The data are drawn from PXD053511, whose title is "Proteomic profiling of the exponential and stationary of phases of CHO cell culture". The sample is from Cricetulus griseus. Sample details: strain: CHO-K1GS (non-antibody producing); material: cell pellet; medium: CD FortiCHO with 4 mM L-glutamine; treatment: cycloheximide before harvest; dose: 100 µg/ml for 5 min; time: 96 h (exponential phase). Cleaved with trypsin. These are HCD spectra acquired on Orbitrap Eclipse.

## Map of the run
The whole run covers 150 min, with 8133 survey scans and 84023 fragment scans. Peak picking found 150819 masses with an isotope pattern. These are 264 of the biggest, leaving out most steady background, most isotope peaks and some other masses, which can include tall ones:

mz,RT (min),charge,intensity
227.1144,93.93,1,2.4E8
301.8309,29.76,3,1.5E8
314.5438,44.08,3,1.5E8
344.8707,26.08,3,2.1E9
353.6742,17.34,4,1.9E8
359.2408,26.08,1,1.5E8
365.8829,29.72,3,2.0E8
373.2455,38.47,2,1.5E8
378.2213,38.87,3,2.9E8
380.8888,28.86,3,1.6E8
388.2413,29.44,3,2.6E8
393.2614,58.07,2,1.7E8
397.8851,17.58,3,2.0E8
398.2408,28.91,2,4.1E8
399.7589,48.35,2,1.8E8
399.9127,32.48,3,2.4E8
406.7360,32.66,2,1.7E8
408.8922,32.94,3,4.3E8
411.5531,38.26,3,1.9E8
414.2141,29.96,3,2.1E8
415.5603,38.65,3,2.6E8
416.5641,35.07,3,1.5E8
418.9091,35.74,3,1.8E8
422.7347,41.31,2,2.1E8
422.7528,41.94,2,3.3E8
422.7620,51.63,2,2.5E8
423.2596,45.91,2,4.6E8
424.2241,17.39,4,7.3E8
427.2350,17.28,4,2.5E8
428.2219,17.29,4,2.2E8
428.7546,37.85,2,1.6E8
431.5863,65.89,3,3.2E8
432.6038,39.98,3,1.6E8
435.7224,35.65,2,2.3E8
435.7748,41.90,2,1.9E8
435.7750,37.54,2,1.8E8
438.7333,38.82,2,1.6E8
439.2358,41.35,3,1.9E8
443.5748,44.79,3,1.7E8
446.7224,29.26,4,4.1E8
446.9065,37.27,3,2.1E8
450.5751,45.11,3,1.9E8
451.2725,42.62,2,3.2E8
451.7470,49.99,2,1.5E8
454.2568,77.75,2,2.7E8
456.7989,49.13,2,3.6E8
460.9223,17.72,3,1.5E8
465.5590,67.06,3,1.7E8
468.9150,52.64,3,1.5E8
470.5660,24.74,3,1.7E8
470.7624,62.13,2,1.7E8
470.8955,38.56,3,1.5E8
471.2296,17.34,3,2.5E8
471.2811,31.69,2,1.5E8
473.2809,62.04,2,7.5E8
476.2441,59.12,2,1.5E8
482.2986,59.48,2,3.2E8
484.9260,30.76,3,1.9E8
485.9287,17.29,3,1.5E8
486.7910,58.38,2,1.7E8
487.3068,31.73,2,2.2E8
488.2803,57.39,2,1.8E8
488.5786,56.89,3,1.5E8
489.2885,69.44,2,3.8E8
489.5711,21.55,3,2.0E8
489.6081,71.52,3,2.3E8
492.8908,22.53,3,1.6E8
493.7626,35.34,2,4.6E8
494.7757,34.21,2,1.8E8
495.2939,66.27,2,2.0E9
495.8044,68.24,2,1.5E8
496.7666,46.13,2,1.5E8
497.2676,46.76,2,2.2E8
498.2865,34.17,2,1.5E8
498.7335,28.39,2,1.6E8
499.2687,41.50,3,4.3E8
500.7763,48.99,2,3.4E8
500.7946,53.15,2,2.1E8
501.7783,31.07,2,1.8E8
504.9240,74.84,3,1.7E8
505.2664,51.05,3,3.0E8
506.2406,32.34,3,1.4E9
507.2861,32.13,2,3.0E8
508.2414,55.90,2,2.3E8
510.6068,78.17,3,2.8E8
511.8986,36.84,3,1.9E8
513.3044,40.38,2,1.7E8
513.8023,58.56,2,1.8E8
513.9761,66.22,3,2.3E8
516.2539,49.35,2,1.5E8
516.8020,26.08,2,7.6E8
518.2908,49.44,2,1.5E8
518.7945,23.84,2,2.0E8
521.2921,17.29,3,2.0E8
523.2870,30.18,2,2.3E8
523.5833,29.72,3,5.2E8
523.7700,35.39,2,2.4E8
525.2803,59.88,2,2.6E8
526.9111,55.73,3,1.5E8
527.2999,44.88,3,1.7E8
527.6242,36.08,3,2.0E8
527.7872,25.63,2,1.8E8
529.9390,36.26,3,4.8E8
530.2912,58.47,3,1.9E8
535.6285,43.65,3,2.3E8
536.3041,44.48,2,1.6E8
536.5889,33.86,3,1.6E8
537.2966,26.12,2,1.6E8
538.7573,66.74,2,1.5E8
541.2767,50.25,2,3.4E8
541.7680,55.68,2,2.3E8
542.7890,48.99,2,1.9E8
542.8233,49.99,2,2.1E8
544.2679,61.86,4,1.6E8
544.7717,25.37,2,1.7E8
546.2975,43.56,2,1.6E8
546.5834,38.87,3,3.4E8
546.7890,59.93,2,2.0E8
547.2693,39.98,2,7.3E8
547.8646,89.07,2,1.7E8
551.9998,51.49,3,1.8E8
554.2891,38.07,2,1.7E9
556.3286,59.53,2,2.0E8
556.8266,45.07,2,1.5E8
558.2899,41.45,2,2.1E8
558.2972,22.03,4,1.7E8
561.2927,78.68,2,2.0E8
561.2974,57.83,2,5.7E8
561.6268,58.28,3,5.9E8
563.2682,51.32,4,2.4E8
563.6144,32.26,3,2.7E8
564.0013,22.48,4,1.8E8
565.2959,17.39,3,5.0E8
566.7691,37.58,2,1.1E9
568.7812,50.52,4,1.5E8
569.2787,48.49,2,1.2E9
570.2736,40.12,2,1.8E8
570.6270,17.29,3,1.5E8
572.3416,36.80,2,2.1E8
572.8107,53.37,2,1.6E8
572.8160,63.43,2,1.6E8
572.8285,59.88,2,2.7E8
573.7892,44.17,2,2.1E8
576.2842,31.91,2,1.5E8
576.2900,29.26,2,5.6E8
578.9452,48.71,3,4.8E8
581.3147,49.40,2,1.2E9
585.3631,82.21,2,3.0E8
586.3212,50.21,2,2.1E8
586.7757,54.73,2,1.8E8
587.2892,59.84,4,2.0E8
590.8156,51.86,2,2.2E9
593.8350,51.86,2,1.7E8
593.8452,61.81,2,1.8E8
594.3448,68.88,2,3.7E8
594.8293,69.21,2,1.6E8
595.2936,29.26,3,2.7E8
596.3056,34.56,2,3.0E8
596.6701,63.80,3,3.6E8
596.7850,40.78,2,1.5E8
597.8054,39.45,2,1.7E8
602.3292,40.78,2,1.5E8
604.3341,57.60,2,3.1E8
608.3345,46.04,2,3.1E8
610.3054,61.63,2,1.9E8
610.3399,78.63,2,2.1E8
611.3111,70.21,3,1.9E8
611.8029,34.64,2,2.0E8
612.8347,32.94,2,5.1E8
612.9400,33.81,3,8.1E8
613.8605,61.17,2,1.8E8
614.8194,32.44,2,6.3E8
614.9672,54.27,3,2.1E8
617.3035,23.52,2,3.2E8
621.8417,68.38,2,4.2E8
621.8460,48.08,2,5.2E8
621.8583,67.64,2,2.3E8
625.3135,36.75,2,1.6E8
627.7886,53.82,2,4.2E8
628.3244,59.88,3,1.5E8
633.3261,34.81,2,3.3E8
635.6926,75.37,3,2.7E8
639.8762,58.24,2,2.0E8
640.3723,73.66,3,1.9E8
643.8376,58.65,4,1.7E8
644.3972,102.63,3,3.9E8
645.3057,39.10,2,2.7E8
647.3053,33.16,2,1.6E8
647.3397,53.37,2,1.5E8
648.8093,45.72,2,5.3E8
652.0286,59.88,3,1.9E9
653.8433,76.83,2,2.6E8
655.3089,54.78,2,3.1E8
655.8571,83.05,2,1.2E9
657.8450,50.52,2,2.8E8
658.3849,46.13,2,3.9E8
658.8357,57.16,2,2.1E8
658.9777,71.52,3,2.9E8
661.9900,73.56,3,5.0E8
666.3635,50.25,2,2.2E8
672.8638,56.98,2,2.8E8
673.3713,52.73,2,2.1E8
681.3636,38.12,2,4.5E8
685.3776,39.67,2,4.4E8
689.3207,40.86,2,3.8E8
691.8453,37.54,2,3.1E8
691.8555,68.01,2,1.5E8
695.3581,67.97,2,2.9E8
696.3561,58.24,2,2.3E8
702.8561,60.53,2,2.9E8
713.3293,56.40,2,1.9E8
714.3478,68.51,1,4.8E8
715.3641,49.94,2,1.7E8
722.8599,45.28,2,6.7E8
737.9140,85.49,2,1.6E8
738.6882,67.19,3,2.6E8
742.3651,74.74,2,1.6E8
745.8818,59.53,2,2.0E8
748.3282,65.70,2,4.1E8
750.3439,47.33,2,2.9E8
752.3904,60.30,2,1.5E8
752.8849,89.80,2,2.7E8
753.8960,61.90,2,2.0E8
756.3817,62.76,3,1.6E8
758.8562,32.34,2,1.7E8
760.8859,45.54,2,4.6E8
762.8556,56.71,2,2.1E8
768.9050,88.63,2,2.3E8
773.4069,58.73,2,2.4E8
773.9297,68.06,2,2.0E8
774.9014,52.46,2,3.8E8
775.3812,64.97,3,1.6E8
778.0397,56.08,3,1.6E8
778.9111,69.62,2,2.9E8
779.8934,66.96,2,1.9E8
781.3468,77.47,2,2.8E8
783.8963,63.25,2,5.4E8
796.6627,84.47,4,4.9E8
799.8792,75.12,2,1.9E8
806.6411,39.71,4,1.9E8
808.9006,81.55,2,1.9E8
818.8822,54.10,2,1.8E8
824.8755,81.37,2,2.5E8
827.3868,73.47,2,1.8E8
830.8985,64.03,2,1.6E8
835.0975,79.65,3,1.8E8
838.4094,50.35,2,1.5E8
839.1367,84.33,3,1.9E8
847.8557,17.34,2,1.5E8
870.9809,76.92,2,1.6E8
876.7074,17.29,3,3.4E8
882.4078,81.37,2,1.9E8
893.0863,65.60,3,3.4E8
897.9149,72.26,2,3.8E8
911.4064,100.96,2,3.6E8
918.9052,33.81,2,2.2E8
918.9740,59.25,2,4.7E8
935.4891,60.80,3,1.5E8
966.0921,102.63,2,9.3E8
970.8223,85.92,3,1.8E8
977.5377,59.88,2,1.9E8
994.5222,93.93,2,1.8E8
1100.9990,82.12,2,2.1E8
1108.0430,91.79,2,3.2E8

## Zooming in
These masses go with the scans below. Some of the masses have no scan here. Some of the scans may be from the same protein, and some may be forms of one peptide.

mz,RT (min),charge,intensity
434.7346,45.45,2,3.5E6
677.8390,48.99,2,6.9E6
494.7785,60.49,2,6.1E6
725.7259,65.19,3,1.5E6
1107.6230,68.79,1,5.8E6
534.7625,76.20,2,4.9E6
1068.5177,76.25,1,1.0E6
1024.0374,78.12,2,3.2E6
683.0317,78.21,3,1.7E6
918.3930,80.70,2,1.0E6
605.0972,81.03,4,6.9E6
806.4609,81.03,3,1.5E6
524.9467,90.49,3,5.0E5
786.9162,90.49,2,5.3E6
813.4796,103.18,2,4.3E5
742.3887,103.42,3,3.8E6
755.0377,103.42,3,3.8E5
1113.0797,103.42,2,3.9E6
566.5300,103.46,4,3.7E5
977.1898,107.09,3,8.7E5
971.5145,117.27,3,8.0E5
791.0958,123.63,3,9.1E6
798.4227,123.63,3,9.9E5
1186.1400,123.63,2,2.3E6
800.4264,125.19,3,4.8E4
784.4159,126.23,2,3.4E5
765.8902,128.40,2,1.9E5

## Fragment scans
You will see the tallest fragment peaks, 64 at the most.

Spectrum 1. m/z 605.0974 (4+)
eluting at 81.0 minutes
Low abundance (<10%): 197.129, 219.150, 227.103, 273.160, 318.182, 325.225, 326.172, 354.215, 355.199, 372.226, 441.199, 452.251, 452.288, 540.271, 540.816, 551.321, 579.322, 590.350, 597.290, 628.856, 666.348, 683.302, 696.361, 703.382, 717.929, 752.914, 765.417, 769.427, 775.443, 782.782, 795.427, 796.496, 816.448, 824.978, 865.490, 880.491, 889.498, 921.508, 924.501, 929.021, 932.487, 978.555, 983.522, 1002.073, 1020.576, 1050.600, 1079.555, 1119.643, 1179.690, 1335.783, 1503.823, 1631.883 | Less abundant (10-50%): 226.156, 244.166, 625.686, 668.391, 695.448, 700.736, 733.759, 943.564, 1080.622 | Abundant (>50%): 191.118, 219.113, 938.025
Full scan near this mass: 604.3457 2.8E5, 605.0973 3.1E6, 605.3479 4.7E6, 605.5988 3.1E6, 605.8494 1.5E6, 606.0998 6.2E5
Potential peptides:
- AFVPKPEVDVGVVHFTPLIQPK (firm)
Identified fragments: 191.118 -> a_2, 197.129 -> int(VP), 219.113 -> b_2, 226.156 -> y_2-H2O, 227.103 -> int(PE), 244.166 -> y_2, 318.182 -> b_3, 325.225 -> int(VPK), 326.172 -> int(PEV), 354.215 -> y_3-H2O, 355.199 -> y_3-NH3, 372.226 -> y_3, 441.199 -> int(PEVD), 452.251 -> int(PKPE), 452.288 -> int(PLIQ), 540.271 -> int(PEVDV), 540.816 -> y_9^2, 551.321 -> int(PKPEV), 590.350 -> y_10^2, 597.290 -> int(PEVDVG), 625.686 -> y_17^3, 666.348 -> int(PKPEVD), 668.391 -> y_12^2, 695.448 -> y_6, 700.736 -> y_19^3, 717.929 -> y_13^2, 733.759 -> y_20^3, 769.427 -> b_7, 775.443 -> y_14^2, 782.782 -> y_21^3, 796.496 -> y_7, 824.978 -> y_15^2, 880.491 -> y_16-H2O^2, 889.498 -> y_16^2, 929.021 -> y_17-H2O^2, 938.025 -> y_17^2, 943.564 -> y_8, 983.522 -> b_9, 1002.073 -> y_18^2, 1050.600 -> y_19^2, 1080.622 -> y_9, 1179.690 -> y_10, 1335.783 -> y_12

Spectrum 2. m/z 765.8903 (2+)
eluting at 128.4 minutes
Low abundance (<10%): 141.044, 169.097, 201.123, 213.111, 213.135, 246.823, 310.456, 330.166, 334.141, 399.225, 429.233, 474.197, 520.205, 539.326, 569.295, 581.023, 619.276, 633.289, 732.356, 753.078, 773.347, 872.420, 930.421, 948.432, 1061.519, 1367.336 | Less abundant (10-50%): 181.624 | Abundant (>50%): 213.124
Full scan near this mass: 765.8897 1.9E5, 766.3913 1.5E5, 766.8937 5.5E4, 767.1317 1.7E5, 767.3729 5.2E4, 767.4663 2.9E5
Potential peptides:
- ADFADLVSELVSAPP (firm)
Identified fragments: 169.097 -> int(AP), 213.124 -> y_2, 330.166 -> int(SEL), 334.141 -> b_3, 399.225 -> int(ADLV), 429.233 -> int(LVSE), 520.205 -> b_5, 633.289 -> b_6, 732.356 -> b_7, 930.421 -> b_9-H2O, 948.432 -> b_9, 1061.519 -> b_10

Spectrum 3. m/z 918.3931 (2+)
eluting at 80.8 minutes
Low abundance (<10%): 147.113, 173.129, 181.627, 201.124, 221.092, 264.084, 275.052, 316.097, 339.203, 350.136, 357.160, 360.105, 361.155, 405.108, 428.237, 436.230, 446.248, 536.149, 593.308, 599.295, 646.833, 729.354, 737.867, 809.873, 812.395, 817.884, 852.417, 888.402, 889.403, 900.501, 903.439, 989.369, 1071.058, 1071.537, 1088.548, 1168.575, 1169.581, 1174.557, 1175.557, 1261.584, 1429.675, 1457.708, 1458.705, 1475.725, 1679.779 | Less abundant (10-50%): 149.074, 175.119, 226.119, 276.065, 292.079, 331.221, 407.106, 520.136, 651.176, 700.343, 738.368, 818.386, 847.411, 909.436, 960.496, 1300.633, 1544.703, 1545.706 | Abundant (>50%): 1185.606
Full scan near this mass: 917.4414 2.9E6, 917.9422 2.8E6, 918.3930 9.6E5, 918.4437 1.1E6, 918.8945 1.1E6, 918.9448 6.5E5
Potential peptides:
- MC[Carbamidomethyl]DEDPQLFTYNFR (firm)
Identified fragments: 175.119 -> y_1, 226.119 -> int(PQ), 264.084 -> a_2, 276.065 -> int(C[Carbamidomethyl]D), 292.079 -> b_2, 339.203 -> int(PQL), 360.105 -> int(DED), 405.108 -> int(C[Carbamidomethyl]DE), 407.106 -> b_3, 436.230 -> y_3, 520.136 -> int(C[Carbamidomethyl]DED), 536.149 -> b_4, 593.308 -> y_9^2, 599.295 -> y_4, 651.176 -> b_5, 700.343 -> y_5, 847.411 -> y_6, 960.496 -> y_7, 989.369 -> b_8, 1071.537 -> y_8-NH3, 1088.548 -> y_8, 1168.575 -> y_9-NH3, 1169.581 -> y_9-NH3 iso1, 1185.606 -> y_9, 1300.633 -> y_10, 1429.675 -> y_11, 1544.703 -> y_12, 1545.706 -> y_12 iso1

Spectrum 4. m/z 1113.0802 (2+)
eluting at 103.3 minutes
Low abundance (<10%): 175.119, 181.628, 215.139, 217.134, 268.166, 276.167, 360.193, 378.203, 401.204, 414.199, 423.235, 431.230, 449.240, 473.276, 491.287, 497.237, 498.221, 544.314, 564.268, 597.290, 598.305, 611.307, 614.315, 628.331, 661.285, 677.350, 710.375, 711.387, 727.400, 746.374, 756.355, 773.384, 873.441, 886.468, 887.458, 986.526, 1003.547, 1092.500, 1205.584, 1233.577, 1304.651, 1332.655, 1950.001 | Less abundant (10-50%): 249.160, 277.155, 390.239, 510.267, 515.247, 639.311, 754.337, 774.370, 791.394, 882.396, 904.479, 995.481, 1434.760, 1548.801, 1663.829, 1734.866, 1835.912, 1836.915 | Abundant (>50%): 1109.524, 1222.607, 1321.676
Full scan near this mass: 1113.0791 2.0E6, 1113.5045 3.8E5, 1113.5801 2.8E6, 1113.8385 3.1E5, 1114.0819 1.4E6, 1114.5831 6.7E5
Potential peptides:
- IYLTADNLVLNLQDESFTR (firm)
Identified fragments: 175.119 -> y_1, 215.139 -> int(LT), 249.160 -> a_2, 276.167 -> y_2, 277.155 -> b_2, 360.193 -> int(YLT-H2O), 378.203 -> int(YLT), 390.239 -> b_3, 401.204 -> int(LTAD), 414.199 -> int(ADNL), 423.235 -> y_3, 449.240 -> int(YLTA), 473.276 -> b_4-H2O, 491.287 -> b_4, 510.267 -> y_4, 544.314 -> b_5-H2O, 639.311 -> y_5, 677.350 -> b_6, 754.337 -> y_6, 773.384 -> b_7-H2O, 774.370 -> b_7-NH3, 791.394 -> b_7, 882.396 -> y_7, 886.468 -> b_8-H2O, 887.458 -> b_8-NH3, 904.479 -> b_8, 986.526 -> b_9-NH3, 995.481 -> y_8, 1003.547 -> b_9, 1092.500 -> y_9-NH3, 1109.524 -> y_9, 1205.584 -> y_10-NH3, 1222.607 -> y_10, 1304.651 -> y_11-NH3, 1321.676 -> y_11, 1434.760 -> y_12, 1548.801 -> y_13, 1663.829 -> y_14, 1734.866 -> y_15, 1835.912 -> y_16, 1836.915 -> y_16 iso1, 1950.001 -> b_17

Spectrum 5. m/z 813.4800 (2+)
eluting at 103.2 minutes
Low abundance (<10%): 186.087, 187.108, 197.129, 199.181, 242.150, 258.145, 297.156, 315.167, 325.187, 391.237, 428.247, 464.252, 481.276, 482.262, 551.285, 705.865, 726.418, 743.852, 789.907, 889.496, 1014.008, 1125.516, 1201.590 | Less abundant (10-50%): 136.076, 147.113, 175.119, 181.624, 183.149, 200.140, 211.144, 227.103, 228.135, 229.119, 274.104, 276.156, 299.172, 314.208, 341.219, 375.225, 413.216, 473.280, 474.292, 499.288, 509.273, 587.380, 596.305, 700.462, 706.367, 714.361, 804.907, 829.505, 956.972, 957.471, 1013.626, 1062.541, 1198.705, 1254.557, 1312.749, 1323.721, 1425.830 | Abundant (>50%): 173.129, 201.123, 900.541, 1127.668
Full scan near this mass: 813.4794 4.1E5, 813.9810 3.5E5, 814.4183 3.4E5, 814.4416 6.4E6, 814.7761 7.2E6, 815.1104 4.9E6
Potential peptides:
- SILNANIAELLVVEK (firm)
Identified fragments: 147.113 -> y_1, 173.129 -> a_2, 186.087 -> int(NA), 200.140 -> int(LN-CO), 201.123 -> b_2, 228.135 -> int(LN), 229.119 -> int(VE), 258.145 -> y_2-H2O, 276.156 -> y_2, 299.172 -> int(LNA), 314.208 -> b_3, 341.219 -> int(ILN), 375.225 -> y_3, 413.216 -> int(LNAN), 428.247 -> b_4, 474.292 -> y_4, 481.276 -> b_5-H2O, 482.262 -> b_5-NH3, 499.288 -> b_5, 587.380 -> y_5, 596.305 -> b_6-NH3, 700.462 -> y_6, 726.418 -> b_7, 829.505 -> y_7, 900.541 -> y_8, 1013.626 -> y_9, 1127.668 -> y_10, 1198.705 -> y_11, 1312.749 -> y_12, 1425.830 -> y_13

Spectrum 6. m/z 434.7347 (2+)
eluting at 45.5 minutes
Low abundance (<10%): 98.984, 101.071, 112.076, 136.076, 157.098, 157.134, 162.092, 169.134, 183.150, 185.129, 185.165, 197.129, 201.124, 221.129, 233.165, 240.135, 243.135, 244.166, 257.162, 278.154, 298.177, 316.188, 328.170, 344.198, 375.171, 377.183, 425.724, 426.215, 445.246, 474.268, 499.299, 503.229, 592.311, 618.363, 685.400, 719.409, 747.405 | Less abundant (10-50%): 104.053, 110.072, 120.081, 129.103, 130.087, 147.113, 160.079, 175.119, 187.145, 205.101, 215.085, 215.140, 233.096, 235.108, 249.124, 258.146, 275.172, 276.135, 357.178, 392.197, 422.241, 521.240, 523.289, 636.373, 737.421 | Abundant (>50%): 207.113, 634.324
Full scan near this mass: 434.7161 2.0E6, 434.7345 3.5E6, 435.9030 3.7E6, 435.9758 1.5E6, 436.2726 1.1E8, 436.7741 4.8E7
Potential peptides:
- MTLTFQK (firm)
Identified fragments: 101.071 -> imm Q, 104.053 -> imm M, 120.081 -> imm F, 129.103 -> y_1-H2O, 130.087 -> y_1-NH3, 147.113 -> y_1, 187.145 -> int(TL-CO), 197.129 -> int(TL-H2O), 205.101 -> a_2, 215.085 -> b_2-H2O, 215.140 -> int(TL), 221.129 -> int(TF-CO), 233.096 -> b_2, 249.124 -> int(TF), 257.162 -> y_2-H2O, 258.146 -> y_2-NH3, 275.172 -> y_2, 276.135 -> int(FQ), 298.177 -> int(TLT-H2O), 316.188 -> int(TLT), 328.170 -> b_3-H2O, 377.183 -> int(TFQ), 422.241 -> y_3, 425.724 -> prec-H2O^2, 523.289 -> y_4, 618.363 -> y_5-H2O, 636.373 -> y_5, 719.409 -> y_6-H2O, 737.421 -> y_6

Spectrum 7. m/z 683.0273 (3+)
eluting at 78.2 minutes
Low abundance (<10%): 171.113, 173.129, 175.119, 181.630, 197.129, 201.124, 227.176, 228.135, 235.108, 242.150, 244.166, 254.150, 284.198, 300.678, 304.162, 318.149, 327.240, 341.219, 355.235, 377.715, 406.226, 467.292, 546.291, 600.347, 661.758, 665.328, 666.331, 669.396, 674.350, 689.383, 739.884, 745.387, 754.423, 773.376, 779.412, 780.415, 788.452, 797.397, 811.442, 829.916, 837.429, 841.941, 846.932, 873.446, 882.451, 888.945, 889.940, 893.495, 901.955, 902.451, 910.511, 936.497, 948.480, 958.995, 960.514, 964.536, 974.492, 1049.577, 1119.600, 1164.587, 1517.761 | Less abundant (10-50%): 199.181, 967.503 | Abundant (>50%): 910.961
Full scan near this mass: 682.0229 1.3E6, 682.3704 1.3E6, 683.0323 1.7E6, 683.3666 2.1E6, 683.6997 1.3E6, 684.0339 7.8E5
Potential peptides:
- AGNLAGVYVYEVGPGPGGITR (good)
Identified fragments: 175.119 -> y_1, 300.678 -> y_6^2, 377.715 -> y_8^2, 406.226 -> y_9^2, 600.347 -> y_6, 754.423 -> y_8, 811.442 -> y_9, 910.511 -> y_10

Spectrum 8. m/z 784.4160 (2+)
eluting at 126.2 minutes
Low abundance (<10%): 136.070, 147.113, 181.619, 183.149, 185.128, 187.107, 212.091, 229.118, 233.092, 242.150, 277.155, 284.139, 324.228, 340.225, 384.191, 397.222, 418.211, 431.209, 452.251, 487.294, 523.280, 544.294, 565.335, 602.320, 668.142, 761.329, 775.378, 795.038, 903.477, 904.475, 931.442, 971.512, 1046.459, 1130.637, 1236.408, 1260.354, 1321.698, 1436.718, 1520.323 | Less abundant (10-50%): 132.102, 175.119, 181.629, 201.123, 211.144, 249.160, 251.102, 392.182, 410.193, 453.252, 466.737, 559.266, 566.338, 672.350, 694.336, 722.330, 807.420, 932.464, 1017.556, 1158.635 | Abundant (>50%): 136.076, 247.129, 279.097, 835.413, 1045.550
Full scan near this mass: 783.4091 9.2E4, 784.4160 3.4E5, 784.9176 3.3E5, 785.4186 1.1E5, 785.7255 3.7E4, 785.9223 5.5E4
Potential peptides:
- IPWFQYPIIYDI (firm)
Identified fragments: 132.102 -> y_1, 136.076 -> imm Y, 183.149 -> a_2, 211.144 -> b_2, 229.118 -> y_2-H2O, 247.129 -> y_2, 249.160 -> int(IY-CO), 251.102 -> int(YD-CO), 277.155 -> int(IY), 279.097 -> int(YD), 284.139 -> int(PW), 324.228 -> int(PII), 392.182 -> y_3-H2O, 397.222 -> b_3, 410.193 -> y_3, 431.209 -> int(PWF), 487.294 -> int(YPII), 523.280 -> y_4, 544.294 -> b_4, 559.266 -> int(PWFQ), 602.320 -> int(PIIYD), 672.350 -> b_5, 722.330 -> int(PWFQY), 807.420 -> a_6, 835.413 -> b_6, 904.475 -> a_7, 932.464 -> b_7, 1017.556 -> a_8, 1045.550 -> b_8, 1130.637 -> a_9, 1158.635 -> b_9, 1321.698 -> b_10, 1436.718 -> b_11

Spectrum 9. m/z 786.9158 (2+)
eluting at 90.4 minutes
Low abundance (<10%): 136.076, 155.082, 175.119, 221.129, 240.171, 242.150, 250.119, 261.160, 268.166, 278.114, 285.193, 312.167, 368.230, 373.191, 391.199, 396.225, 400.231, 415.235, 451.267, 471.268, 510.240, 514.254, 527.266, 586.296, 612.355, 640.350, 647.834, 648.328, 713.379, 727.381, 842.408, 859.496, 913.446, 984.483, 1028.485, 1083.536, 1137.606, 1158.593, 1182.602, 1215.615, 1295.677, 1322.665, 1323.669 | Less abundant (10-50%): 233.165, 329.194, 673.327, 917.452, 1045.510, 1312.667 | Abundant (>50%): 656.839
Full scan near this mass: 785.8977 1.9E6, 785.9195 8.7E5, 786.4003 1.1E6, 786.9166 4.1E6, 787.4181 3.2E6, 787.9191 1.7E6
Potential peptides:
- FIPGLQMLSDAAPGR (firm)
Identified fragments: 155.082 -> int(PG), 175.119 -> y_1, 233.165 -> a_2, 242.150 -> int(LQ), 261.160 -> b_2, 268.166 -> int(IPG), 312.167 -> y_3-NH3, 329.194 -> y_3, 373.191 -> int(LQM), 396.225 -> int(PGLQ), 400.231 -> y_4, 415.235 -> b_4, 471.268 -> y_5, 514.254 -> y_10-H2O^2, 527.266 -> int(PGLQM), 586.296 -> y_6, 640.350 -> int(PGLQML), 647.834 -> y_13-H2O^2, 648.328 -> y_13-NH3^2, 656.839 -> y_13^2, 673.327 -> y_7, 713.379 -> y_14^2, 917.452 -> y_9, 1028.485 -> y_10-NH3, 1045.510 -> y_10, 1158.593 -> y_11, 1215.615 -> y_12, 1312.667 -> y_13, 1323.669 -> b_13-H2O

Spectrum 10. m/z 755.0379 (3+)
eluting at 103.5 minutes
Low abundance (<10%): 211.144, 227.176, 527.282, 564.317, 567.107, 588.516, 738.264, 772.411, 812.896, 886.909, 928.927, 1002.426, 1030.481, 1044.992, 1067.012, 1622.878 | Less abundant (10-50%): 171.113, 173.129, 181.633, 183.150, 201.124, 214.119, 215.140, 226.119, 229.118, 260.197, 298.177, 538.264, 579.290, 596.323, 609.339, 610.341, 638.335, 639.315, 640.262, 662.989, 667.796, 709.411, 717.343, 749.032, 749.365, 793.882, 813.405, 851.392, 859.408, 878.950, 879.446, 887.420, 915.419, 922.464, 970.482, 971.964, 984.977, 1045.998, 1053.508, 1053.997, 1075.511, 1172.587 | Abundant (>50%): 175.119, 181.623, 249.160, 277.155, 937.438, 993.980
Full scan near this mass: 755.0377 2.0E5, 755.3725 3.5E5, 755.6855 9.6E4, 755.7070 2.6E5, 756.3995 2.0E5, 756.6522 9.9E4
Potential peptides:
- IYLTADNLVLNLQDESFTR plus a calcium ion in place of two protons (+37.947 Da), site not determined (tentative)
Identified fragments: 175.119 -> y_1, 215.140 -> int(LT), 249.160 -> a_2, 277.155 -> b_2, 639.315 -> y_5, 662.989 -> y_17^3, 717.343 -> y_18^3, 749.032 -> prec-H2O^3, 749.365 -> prec-NH3^3, 793.882 -> y_13^2, 851.392 -> y_14^2, 886.909 -> y_15^2, 928.927 -> y_16-NH3^2, 937.438 -> y_16^2, 984.977 -> y_17-H2O^2, 993.980 -> y_17^2, 1075.511 -> y_18^2

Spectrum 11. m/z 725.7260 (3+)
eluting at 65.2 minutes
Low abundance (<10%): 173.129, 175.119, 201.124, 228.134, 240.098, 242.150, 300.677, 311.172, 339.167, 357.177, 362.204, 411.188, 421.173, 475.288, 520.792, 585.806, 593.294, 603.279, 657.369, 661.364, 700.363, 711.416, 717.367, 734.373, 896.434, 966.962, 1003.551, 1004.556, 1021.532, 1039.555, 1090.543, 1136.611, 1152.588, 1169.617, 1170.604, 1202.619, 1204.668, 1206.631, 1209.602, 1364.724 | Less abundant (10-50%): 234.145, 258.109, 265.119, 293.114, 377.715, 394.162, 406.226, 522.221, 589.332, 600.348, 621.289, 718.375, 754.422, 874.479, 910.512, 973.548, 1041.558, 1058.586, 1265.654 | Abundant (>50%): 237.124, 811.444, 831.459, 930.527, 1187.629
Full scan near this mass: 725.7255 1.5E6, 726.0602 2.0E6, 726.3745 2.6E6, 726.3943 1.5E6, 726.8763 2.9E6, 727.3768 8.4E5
Compared with scan 7, the neutral mass is about 128.10 Da heavier. The peaks in common include scan 7's y_1, y_6, y_6^2, y_8, y_8^2, y_9, y_9^2 and y_10.
Potential peptides:
- KAGNLAGVYVYEVGPGPGGITR (good)
Identified fragments: 175.119 -> y_1, 228.134 -> int(AGV), 242.150 -> int(LAG), 300.677 -> y_6^2, 311.172 -> int(VGPG), 377.715 -> y_8^2, 406.226 -> y_9^2, 593.294 -> y_12-NH3^2, 600.348 -> y_6, 657.369 -> y_7, 711.416 -> b_8, 754.422 -> y_8, 811.444 -> y_9, 874.479 -> b_9, 910.512 -> y_10, 973.548 -> b_10, 1039.555 -> y_11, 1136.611 -> b_11, 1202.619 -> y_12, 1265.654 -> b_12, 1364.724 -> b_13

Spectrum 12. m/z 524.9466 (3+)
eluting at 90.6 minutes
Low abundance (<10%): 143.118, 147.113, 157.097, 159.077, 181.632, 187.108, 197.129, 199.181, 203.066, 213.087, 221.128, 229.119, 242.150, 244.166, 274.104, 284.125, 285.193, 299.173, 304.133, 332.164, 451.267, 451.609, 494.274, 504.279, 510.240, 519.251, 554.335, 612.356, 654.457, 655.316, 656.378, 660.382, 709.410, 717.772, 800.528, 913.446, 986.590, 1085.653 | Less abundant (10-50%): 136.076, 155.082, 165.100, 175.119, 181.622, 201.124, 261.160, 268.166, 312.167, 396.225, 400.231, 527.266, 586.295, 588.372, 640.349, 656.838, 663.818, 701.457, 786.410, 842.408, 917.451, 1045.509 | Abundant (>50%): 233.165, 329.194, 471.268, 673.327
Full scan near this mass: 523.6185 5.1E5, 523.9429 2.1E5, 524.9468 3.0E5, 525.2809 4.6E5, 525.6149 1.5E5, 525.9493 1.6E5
The same neutral mass as scan 9, in a different charge state and at about the same time. Recurring here: scan 9's y_3, y_4, y_5, y_6, y_7, y_9, y_10 and y_13^2.
Potential peptides:
- FIPGLQMLSDAAPGR (firm)
Identified fragments: 155.082 -> int(PG), 165.100 -> y_3^2, 175.119 -> y_1, 201.124 -> int(LS), 203.066 -> int(SD), 233.165 -> a_2, 242.150 -> int(LQ), 261.160 -> b_2, 268.166 -> int(IPG), 274.104 -> int(SDA), 299.173 -> int(GLQ), 312.167 -> y_3-NH3, 329.194 -> y_3, 332.164 -> int(MLS), 396.225 -> int(PGLQ), 400.231 -> y_4, 471.268 -> y_5, 527.266 -> int(PGLQM), 586.295 -> y_6, 640.349 -> int(PGLQML), 655.316 -> y_7-H2O, 656.378 -> b_6, 656.838 -> y_13^2, 673.327 -> y_7, 786.410 -> y_8, 917.451 -> y_9, 1045.509 -> y_10

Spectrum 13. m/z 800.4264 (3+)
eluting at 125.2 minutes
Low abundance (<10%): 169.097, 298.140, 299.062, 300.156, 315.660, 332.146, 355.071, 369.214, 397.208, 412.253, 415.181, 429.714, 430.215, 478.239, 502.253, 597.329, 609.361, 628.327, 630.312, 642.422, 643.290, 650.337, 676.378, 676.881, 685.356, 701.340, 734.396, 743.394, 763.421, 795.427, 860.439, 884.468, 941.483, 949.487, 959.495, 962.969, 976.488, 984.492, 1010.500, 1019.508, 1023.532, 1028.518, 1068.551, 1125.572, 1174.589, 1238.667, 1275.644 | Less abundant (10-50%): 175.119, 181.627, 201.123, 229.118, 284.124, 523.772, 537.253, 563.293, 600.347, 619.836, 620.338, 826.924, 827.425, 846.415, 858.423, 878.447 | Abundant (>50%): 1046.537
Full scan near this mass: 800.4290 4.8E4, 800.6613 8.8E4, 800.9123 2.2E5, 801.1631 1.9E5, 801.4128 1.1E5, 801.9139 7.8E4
Potential peptides:
- DLSAAGIGLLAAATQSLS[Formyl]MPASLGR (speculative)
Identified fragments: 175.119 -> y_1, 201.123 -> a_2, 229.118 -> b_2, 298.140 -> b_3-H2O, 369.214 -> int(PASL), 523.772 -> y_10^2, 600.347 -> y_6, 628.327 -> b_7, 685.356 -> b_8, 846.415 -> y_8, 941.483 -> y_9-H2O, 959.495 -> y_9, 1028.518 -> y_10-H2O, 1046.537 -> y_10, 1174.589 -> y_11, 1275.644 -> y_12

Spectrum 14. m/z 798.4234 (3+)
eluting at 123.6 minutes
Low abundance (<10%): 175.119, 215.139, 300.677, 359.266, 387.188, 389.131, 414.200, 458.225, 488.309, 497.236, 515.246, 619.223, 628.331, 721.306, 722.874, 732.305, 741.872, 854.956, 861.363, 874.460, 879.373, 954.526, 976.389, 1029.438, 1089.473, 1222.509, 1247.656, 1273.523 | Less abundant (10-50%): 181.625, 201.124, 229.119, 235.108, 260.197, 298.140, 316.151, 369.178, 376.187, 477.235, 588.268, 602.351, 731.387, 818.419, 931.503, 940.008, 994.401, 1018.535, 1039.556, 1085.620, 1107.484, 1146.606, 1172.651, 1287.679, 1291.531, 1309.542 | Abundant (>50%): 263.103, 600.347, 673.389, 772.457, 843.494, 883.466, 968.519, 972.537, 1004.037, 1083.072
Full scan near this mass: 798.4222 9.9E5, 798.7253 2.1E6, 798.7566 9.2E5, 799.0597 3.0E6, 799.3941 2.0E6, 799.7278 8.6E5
Potential peptides: none found

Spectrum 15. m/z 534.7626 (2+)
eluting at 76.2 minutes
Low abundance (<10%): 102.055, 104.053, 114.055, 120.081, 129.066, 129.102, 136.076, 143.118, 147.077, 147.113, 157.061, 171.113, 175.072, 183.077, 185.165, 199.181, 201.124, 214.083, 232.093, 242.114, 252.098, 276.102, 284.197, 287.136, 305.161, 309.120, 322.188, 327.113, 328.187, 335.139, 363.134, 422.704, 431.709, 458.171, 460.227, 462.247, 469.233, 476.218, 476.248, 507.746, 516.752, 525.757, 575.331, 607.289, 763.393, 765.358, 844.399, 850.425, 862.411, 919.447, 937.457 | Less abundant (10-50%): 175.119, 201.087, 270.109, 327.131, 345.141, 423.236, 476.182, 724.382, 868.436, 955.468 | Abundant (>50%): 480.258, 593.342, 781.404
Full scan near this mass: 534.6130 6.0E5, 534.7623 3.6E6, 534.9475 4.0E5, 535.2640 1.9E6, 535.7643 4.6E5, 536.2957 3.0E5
Potential peptides:
- [Acetyl]-ASSGMLGTFR (firm)
Identified fragments: 104.053 -> imm M, 114.055 -> b_1, 120.081 -> imm F, 143.118 -> int(LG-CO), 147.077 -> int(SS-CO), 157.061 -> int(SS-H2O), 171.113 -> int(LG), 175.072 -> int(SS), 175.119 -> y_1, 183.077 -> b_2-H2O, 201.087 -> b_2, 214.083 -> int(SSG-H2O), 232.093 -> int(SSG), 270.109 -> b_3-H2O, 276.102 -> int(SGM), 305.161 -> y_2-NH3, 322.188 -> y_2, 327.131 -> b_4-H2O, 345.141 -> b_4, 363.134 -> int(SSGM), 423.236 -> y_3, 458.171 -> b_5-H2O, 462.247 -> y_4-H2O, 469.233 -> y_9-H2O^2, 476.182 -> b_5, 480.258 -> y_4, 525.757 -> prec-H2O^2, 575.331 -> y_5-H2O, 593.342 -> y_5, 724.382 -> y_6, 763.393 -> y_7-H2O, 781.404 -> y_7, 850.425 -> y_8-H2O, 868.436 -> y_8, 937.457 -> y_9-H2O, 955.468 -> y_9

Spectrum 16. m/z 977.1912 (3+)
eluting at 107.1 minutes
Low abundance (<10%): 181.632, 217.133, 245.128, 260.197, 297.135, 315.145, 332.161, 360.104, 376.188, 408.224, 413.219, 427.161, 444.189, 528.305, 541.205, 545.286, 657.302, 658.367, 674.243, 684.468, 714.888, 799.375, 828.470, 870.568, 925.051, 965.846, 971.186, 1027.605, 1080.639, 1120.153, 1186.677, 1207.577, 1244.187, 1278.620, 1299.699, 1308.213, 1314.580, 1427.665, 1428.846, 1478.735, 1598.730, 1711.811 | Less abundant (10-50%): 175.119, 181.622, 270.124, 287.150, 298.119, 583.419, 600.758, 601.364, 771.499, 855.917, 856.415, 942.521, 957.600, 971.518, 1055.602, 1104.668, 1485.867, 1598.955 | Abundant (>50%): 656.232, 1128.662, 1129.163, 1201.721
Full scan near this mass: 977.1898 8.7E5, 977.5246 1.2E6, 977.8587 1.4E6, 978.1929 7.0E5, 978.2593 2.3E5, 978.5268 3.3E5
Potential peptides:
- QWEDDPPNVHIIGNLPFSVSTPLIIK (firm)
Identified fragments: 217.133 -> int(PF-CO), 245.128 -> int(PF), 260.197 -> y_2, 287.150 -> a_2, 297.135 -> b_2-H2O, 298.119 -> b_2-NH3, 315.145 -> b_2, 332.161 -> int(PFS), 360.104 -> int(EDD), 408.224 -> int(PPNV), 427.161 -> b_3-NH3, 444.189 -> b_3, 541.205 -> b_4-H2O, 545.286 -> int(PPNVH), 583.419 -> y_5, 600.758 -> b_10-H2O^2, 601.364 -> y_11^2, 656.232 -> b_5-H2O, 657.302 -> b_11-H2O^2, 658.367 -> int(PPNVHI), 674.243 -> b_5, 684.468 -> y_6, 771.499 -> y_7, 799.375 -> b_14-H2O^2, 855.917 -> b_15-H2O^2, 856.415 -> b_15-NH3^2, 870.568 -> y_8, 925.051 -> y_17^2, 957.600 -> y_9, 971.186 -> prec-H2O^3, 971.518 -> prec-NH3^3, 1104.668 -> y_10, 1120.153 -> y_21-NH3^2, 1128.662 -> y_21^2, 1129.163 -> y_21^2 iso1, 1201.721 -> y_11, 1299.699 -> y_24-NH3^2, 1308.213 -> y_24^2, 1314.580 -> b_11-NH3, 1427.665 -> b_12-NH3, 1428.846 -> y_13, 1485.867 -> y_14, 1598.730 -> b_14-NH3, 1598.955 -> y_15, 1711.811 -> b_15-NH3

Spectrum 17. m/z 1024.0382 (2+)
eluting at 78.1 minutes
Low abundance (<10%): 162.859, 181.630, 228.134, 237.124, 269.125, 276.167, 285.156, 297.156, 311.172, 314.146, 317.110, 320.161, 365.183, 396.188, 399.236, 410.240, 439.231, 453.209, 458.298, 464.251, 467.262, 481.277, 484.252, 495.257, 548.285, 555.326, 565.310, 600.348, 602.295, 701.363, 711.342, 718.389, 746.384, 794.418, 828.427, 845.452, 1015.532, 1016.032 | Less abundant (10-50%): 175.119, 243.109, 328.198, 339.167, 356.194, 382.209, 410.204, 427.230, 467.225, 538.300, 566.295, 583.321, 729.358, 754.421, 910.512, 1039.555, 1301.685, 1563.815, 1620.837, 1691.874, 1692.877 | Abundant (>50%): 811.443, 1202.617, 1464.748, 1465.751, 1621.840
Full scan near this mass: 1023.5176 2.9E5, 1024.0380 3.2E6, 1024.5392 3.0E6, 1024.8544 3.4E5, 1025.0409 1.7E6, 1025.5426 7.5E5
The same neutral mass as scan 7, in a different charge state and at about the same time. The peaks in common include that scan's y_1, y_6, y_8, y_9 and y_10.
Potential peptides:
- AGNLAGVYVYEVGPGPGGITR (firm)
Identified fragments: 175.119 -> y_1, 228.134 -> int(NL), 243.109 -> b_3, 269.125 -> int(GPGG), 276.167 -> y_2, 285.156 -> int(GNL), 311.172 -> int(VGPG), 320.161 -> int(GVY), 328.198 -> a_4, 339.167 -> b_4-NH3, 356.194 -> b_4, 399.236 -> a_5, 410.204 -> b_5-NH3, 427.230 -> b_5, 467.225 -> b_6-NH3, 484.252 -> b_6, 555.326 -> a_7, 565.310 -> b_7-H2O, 566.295 -> b_7-NH3, 583.321 -> b_7, 600.348 -> y_6, 718.389 -> a_8, 729.358 -> b_8-NH3, 746.384 -> b_8, 754.421 -> y_8, 794.418 -> y_9-NH3, 811.443 -> y_9, 828.427 -> b_9-NH3, 845.452 -> b_9, 910.512 -> y_10, 1039.555 -> y_11, 1202.617 -> y_12, 1301.685 -> y_13, 1464.748 -> y_14, 1465.751 -> y_14 iso1, 1563.815 -> y_15, 1620.837 -> y_16, 1621.840 -> y_16 iso1, 1691.874 -> y_17, 1692.877 -> y_17 iso1

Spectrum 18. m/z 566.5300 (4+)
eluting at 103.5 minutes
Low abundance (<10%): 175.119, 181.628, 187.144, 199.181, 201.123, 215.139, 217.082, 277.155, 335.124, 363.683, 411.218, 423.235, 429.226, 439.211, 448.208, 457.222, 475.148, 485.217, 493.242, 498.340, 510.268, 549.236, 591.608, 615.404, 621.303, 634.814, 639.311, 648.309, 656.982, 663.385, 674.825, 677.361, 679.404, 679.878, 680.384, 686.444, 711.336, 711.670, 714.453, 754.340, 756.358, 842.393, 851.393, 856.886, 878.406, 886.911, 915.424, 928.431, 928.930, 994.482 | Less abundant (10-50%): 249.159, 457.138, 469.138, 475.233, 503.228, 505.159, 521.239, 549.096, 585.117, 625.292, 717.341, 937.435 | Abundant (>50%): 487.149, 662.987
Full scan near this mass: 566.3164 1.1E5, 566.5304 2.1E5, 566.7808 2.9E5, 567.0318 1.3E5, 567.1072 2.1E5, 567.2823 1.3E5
Against scan 4, this peptide measures about 37.95 Da heavier. Recurring here: that scan's b_2, y_1, y_3, y_4, y_5 and y_6.
Potential peptides:
- IYLTADNLVLNLQDESFTR with a calcium ion in place of two protons (+37.947 Da) (unlocalised) (good)
Identified fragments: 175.119 -> y_1, 249.159 -> a_2, 277.155 -> b_2, 423.235 -> y_3, 493.242 -> y_4-NH3, 510.268 -> y_4, 621.303 -> y_5-H2O, 639.311 -> y_5, 754.340 -> y_6, 842.393 -> y_14-H2O^2, 851.393 -> y_14^2, 878.406 -> y_15-NH3^2, 886.911 -> y_15^2, 928.431 -> y_16-H2O^2, 928.930 -> y_16-NH3^2, 937.435 -> y_16^2

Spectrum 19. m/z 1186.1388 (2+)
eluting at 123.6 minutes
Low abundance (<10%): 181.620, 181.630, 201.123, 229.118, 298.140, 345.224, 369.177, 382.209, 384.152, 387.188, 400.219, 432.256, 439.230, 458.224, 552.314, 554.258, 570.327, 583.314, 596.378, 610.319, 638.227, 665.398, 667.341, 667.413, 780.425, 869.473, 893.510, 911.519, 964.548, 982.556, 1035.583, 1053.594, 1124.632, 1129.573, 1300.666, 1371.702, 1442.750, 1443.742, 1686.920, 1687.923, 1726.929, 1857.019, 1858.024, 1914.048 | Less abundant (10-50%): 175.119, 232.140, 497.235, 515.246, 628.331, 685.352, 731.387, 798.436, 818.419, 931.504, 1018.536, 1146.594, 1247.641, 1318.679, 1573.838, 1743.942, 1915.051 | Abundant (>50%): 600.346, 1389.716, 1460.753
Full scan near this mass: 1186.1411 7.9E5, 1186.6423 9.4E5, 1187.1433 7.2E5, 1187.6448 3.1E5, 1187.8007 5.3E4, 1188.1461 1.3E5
Potential peptides:
- DLSAAGIGLLAAATQSLSMPASLGR (firm)
Identified fragments: 175.119 -> y_1, 201.123 -> a_2, 229.118 -> b_2, 232.140 -> y_2, 298.140 -> b_3-H2O, 345.224 -> y_3, 369.177 -> b_4-H2O, 387.188 -> b_4, 432.256 -> y_4, 458.224 -> b_5, 497.235 -> b_6-H2O, 515.246 -> b_6, 583.314 -> y_6-NH3, 600.346 -> y_6, 610.319 -> b_7-H2O, 628.331 -> b_7, 667.341 -> b_8-H2O, 685.352 -> b_8, 731.387 -> y_7, 780.425 -> b_9-H2O, 798.436 -> b_9, 818.419 -> y_8, 893.510 -> b_10-H2O, 911.519 -> b_10, 931.504 -> y_9, 964.548 -> b_11-H2O, 982.556 -> b_11, 1018.536 -> y_10, 1035.583 -> b_12-H2O, 1053.594 -> b_12, 1124.632 -> b_13, 1129.573 -> y_11-NH3, 1146.594 -> y_11, 1247.641 -> y_12, 1300.666 -> y_13-H2O, 1318.679 -> y_13, 1371.702 -> y_14-H2O, 1389.716 -> y_14, 1442.750 -> y_15-H2O, 1443.742 -> y_15-H2O iso1, 1460.753 -> y_15, 1573.838 -> y_16, 1686.920 -> y_17, 1687.923 -> y_17 iso1, 1726.929 -> y_18-NH3, 1743.942 -> y_18, 1857.019 -> y_19, 1858.024 -> y_19 iso1, 1914.048 -> y_20, 1915.051 -> y_20 iso1

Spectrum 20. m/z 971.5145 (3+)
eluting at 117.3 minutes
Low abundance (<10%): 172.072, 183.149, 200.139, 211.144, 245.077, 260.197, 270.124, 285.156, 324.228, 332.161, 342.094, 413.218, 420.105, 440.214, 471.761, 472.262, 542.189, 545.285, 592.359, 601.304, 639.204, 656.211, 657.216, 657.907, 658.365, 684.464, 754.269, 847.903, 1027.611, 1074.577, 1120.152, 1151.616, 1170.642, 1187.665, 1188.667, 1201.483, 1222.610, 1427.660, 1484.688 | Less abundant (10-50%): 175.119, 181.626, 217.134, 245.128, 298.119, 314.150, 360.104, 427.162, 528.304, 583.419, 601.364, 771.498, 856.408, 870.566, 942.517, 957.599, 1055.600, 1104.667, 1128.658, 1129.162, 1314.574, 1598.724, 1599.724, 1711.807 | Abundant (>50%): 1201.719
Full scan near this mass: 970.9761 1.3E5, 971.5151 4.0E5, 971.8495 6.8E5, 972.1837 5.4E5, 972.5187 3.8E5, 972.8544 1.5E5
Compared with scan 16, the neutral mass is about 17.03 Da lighter. Recurring here: that scan's y_6, y_7, y_8, y_9, y_10, y_11, y_11^2 and y_21^2. Shifted by that mass: scan 16's b_2 to 298.119, b_3 to 427.162, b_5 to 657.216.
Potential peptides:
- [Gln->pyro-Glu]-QWEDDPPNVHIIGNLPFSVSTPLIIK (firm)
Identified fragments: 172.072 -> int(GN), 183.149 -> int(LP-CO), 211.144 -> int(LP), 217.134 -> int(PF-CO), 245.077 -> int(ED), 245.128 -> int(PF), 260.197 -> y_2, 270.124 -> a_2, 285.156 -> int(IGN), 298.119 -> b_2, 314.150 -> int(PFS-H2O), 324.228 -> int(PLI), 332.161 -> int(PFS), 342.094 -> int(EDD-H2O), 360.104 -> int(EDD), 427.162 -> b_3, 542.189 -> b_4, 545.285 -> int(PPNVH), 583.419 -> y_5, 592.359 -> y_11-H2O^2, 601.364 -> y_11^2, 639.204 -> b_5-H2O, 657.216 -> b_5, 657.907 -> y_12^2, 658.365 -> int(PPNVHI), 684.464 -> y_6, 754.269 -> b_6, 771.498 -> y_7, 856.408 -> b_15^2, 870.566 -> y_8, 957.599 -> y_9, 1104.667 -> y_10, 1120.152 -> y_21-NH3^2, 1128.658 -> y_21^2, 1129.162 -> y_21^2 iso1, 1201.483 -> b_10, 1201.719 -> y_11, 1314.574 -> b_11, 1427.660 -> b_12, 1484.688 -> b_13, 1598.724 -> b_14, 1599.724 -> b_14 iso1, 1711.807 -> b_15

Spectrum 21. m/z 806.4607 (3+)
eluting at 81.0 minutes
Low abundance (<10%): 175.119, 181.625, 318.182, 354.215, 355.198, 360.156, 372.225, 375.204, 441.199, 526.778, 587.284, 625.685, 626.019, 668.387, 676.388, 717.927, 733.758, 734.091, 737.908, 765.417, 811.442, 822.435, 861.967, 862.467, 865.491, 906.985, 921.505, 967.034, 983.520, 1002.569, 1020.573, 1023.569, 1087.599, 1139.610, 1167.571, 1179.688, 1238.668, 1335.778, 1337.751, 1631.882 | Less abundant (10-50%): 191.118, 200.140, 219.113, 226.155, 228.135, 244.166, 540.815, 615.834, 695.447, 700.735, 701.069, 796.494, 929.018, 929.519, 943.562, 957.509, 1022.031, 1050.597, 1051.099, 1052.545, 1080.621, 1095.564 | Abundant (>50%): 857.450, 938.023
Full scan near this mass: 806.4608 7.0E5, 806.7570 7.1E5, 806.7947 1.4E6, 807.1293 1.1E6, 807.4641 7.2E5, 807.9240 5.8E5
Same neutral mass as scan 1, in a different charge state and at about the same time. Shared peaks include that scan's y_10, y_12, y_12^2, y_13^2, y_17^2, y_19^2, y_19^3 and y_20^3.
Potential peptides:
- AFVPKPEVDVGVVHFTPLIQPK (firm)
Identified fragments: 191.118 -> a_2, 219.113 -> b_2, 226.155 -> y_2-H2O, 244.166 -> y_2, 318.182 -> b_3, 354.215 -> y_3-H2O, 355.198 -> y_3-NH3, 372.225 -> y_3, 441.199 -> int(PEVD), 540.815 -> y_9^2, 668.387 -> y_12^2, 695.447 -> y_6, 700.735 -> y_19^3, 701.069 -> y_19^3 iso1, 717.927 -> y_13^2, 733.758 -> y_20^3, 734.091 -> y_20^3 iso1, 737.908 -> b_14^2, 796.494 -> y_7, 811.442 -> b_15^2, 861.967 -> b_16^2, 862.467 -> b_16^2 iso1, 929.018 -> y_17-H2O^2, 929.519 -> y_17-NH3^2, 938.023 -> y_17^2, 943.562 -> y_8, 967.034 -> b_18^2, 983.520 -> b_9, 1023.569 -> b_19^2, 1050.597 -> y_19^2, 1051.099 -> y_19^2 iso1, 1080.621 -> y_9, 1087.599 -> b_20^2, 1139.610 -> b_11, 1179.688 -> y_10, 1238.668 -> b_12, 1335.778 -> y_12, 1337.751 -> b_13

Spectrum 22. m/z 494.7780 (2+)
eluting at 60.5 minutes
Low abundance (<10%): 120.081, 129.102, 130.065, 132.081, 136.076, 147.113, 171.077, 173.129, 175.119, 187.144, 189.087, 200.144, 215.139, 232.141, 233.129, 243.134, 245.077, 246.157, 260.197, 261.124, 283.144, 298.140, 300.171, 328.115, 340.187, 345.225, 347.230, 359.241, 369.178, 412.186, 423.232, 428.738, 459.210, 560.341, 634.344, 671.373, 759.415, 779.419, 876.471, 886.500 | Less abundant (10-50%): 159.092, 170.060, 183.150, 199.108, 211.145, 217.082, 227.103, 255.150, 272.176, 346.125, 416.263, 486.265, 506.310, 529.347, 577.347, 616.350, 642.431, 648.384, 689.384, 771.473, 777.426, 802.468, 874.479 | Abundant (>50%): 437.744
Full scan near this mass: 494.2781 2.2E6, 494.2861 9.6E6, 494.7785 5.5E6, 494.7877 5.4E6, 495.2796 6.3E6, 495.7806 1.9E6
Potential peptides:
- WLENVSLK (firm)
Identified fragments: 129.102 -> y_1-H2O, 147.113 -> y_1, 159.092 -> imm W, 215.139 -> y_4-NH3^2, 260.197 -> y_2, 272.176 -> a_2, 300.171 -> b_2, 347.230 -> y_3, 486.265 -> prec-NH3^2, 560.341 -> y_5, 671.373 -> y_6-H2O, 689.384 -> y_6, 802.468 -> y_7
Likely also present: LPEAAFLAR (2+, m/z 494.29): 175.119 -> y_1, 211.145 -> b_2, 246.157 -> y_2, 340.187 -> b_3, 359.241 -> y_3, 506.310 -> y_4, 577.347 -> y_5, 648.384 -> y_6, 777.426 -> y_7, 874.479 -> y_8

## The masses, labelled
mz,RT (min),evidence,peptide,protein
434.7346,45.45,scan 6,MTLTFQK,rRNA adenine N(6)-methyltransferase (A0A8C2MYZ0)
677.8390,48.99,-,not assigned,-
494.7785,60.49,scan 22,WLENVSLK,rRNA adenine N(6)-methyltransferase (A0A8C2MYZ0)
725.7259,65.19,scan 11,KAGNLAGVYVYEVGPGPGGITR,rRNA adenine N(6)-methyltransferase (A0A8C2MYZ0)
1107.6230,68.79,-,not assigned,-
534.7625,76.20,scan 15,[Acetyl]-ASSGMLGTFR,rRNA adenine N(6)-methyltransferase (A0A8C2MYZ0)
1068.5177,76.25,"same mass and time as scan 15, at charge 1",[Acetyl]-ASSGMLGTFR,rRNA adenine N(6)-methyltransferase (A0A8C2MYZ0)
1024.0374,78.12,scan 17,AGNLAGVYVYEVGPGPGGITR,rRNA adenine N(6)-methyltransferase (A0A8C2MYZ0)
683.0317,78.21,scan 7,AGNLAGVYVYEVGPGPGGITR,rRNA adenine N(6)-methyltransferase (A0A8C2MYZ0)
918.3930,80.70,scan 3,MC[Carbamidomethyl]DEDPQLFTYNFR,rRNA adenine N(6)-methyltransferase (A0A8C2MYZ0)
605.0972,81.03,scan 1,AFVPKPEVDVGVVHFTPLIQPK,rRNA adenine N(6)-methyltransferase (A0A8C2MYZ0)
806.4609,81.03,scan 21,AFVPKPEVDVGVVHFTPLIQPK,rRNA adenine N(6)-methyltransferase (A0A8C2MYZ0)
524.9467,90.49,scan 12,FIPGLQMLSDAAPGR,rRNA adenine N(6)-methyltransferase (A0A8C2MYZ0)
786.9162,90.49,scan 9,FIPGLQMLSDAAPGR,rRNA adenine N(6)-methyltransferase (A0A8C2MYZ0)
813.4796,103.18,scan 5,SILNANIAELLVVEK,rRNA adenine N(6)-methyltransferase (A0A8C2MYZ0)
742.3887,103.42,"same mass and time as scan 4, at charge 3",IYLTADNLVLNLQDESFTR,Phb2
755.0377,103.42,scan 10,"IYLTADNLVLNLQDESFTR plus a calcium ion in place of two protons (+37.947 Da), site not determined (only a guess)","Phb2, if the peptide is right"
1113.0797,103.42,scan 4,IYLTADNLVLNLQDESFTR,Phb2
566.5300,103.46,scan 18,IYLTADNLVLNLQDESFTR with a calcium ion in place of two protons (+37.947 Da); the site is not settled,Phb2
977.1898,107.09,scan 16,QWEDDPPNVHIIGNLPFSVSTPLIIK,rRNA adenine N(6)-methyltransferase (A0A8C2MYZ0)
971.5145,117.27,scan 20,[Gln->pyro-Glu]-QWEDDPPNVHIIGNLPFSVSTPLIIK,rRNA adenine N(6)-methyltransferase (A0A8C2MYZ0)
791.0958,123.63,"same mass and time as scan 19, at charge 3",DLSAAGIGLLAAATQSLSMPASLGR,Matr3
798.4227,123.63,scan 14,not assigned,-
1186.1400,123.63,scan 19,DLSAAGIGLLAAATQSLSMPASLGR,Matr3
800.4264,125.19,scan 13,DLSAAGIGLLAAATQSLS[Formyl]MPASLGR (only a guess),"Matr3, if the peptide is right"
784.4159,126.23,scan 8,IPWFQYPIIYDI,Phb2
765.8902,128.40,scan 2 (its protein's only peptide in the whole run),ADFADLVSELVSAPP,Slc41a3 (rests on one peptide)

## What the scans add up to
- Scans 1, 3, 5, 6, 7, 9, 11, 12, 15, 16, 17, 20, 21 and 22: 10 peptides of rRNA adenine N(6)-methyltransferase (A0A8C2MYZ0). These scans cover residues 2-11, 50-86, 90-104, 128-161, 172-178, 216-237 and 310-323 of its 344 residues.
- Scans 4, 8 and 18: 2 peptides of Prohibitin (Phb2, A0A8C2QFN4). These scans cover residues 72-83 and 271-289 of its 298 residues. Scan 10 may belong here too.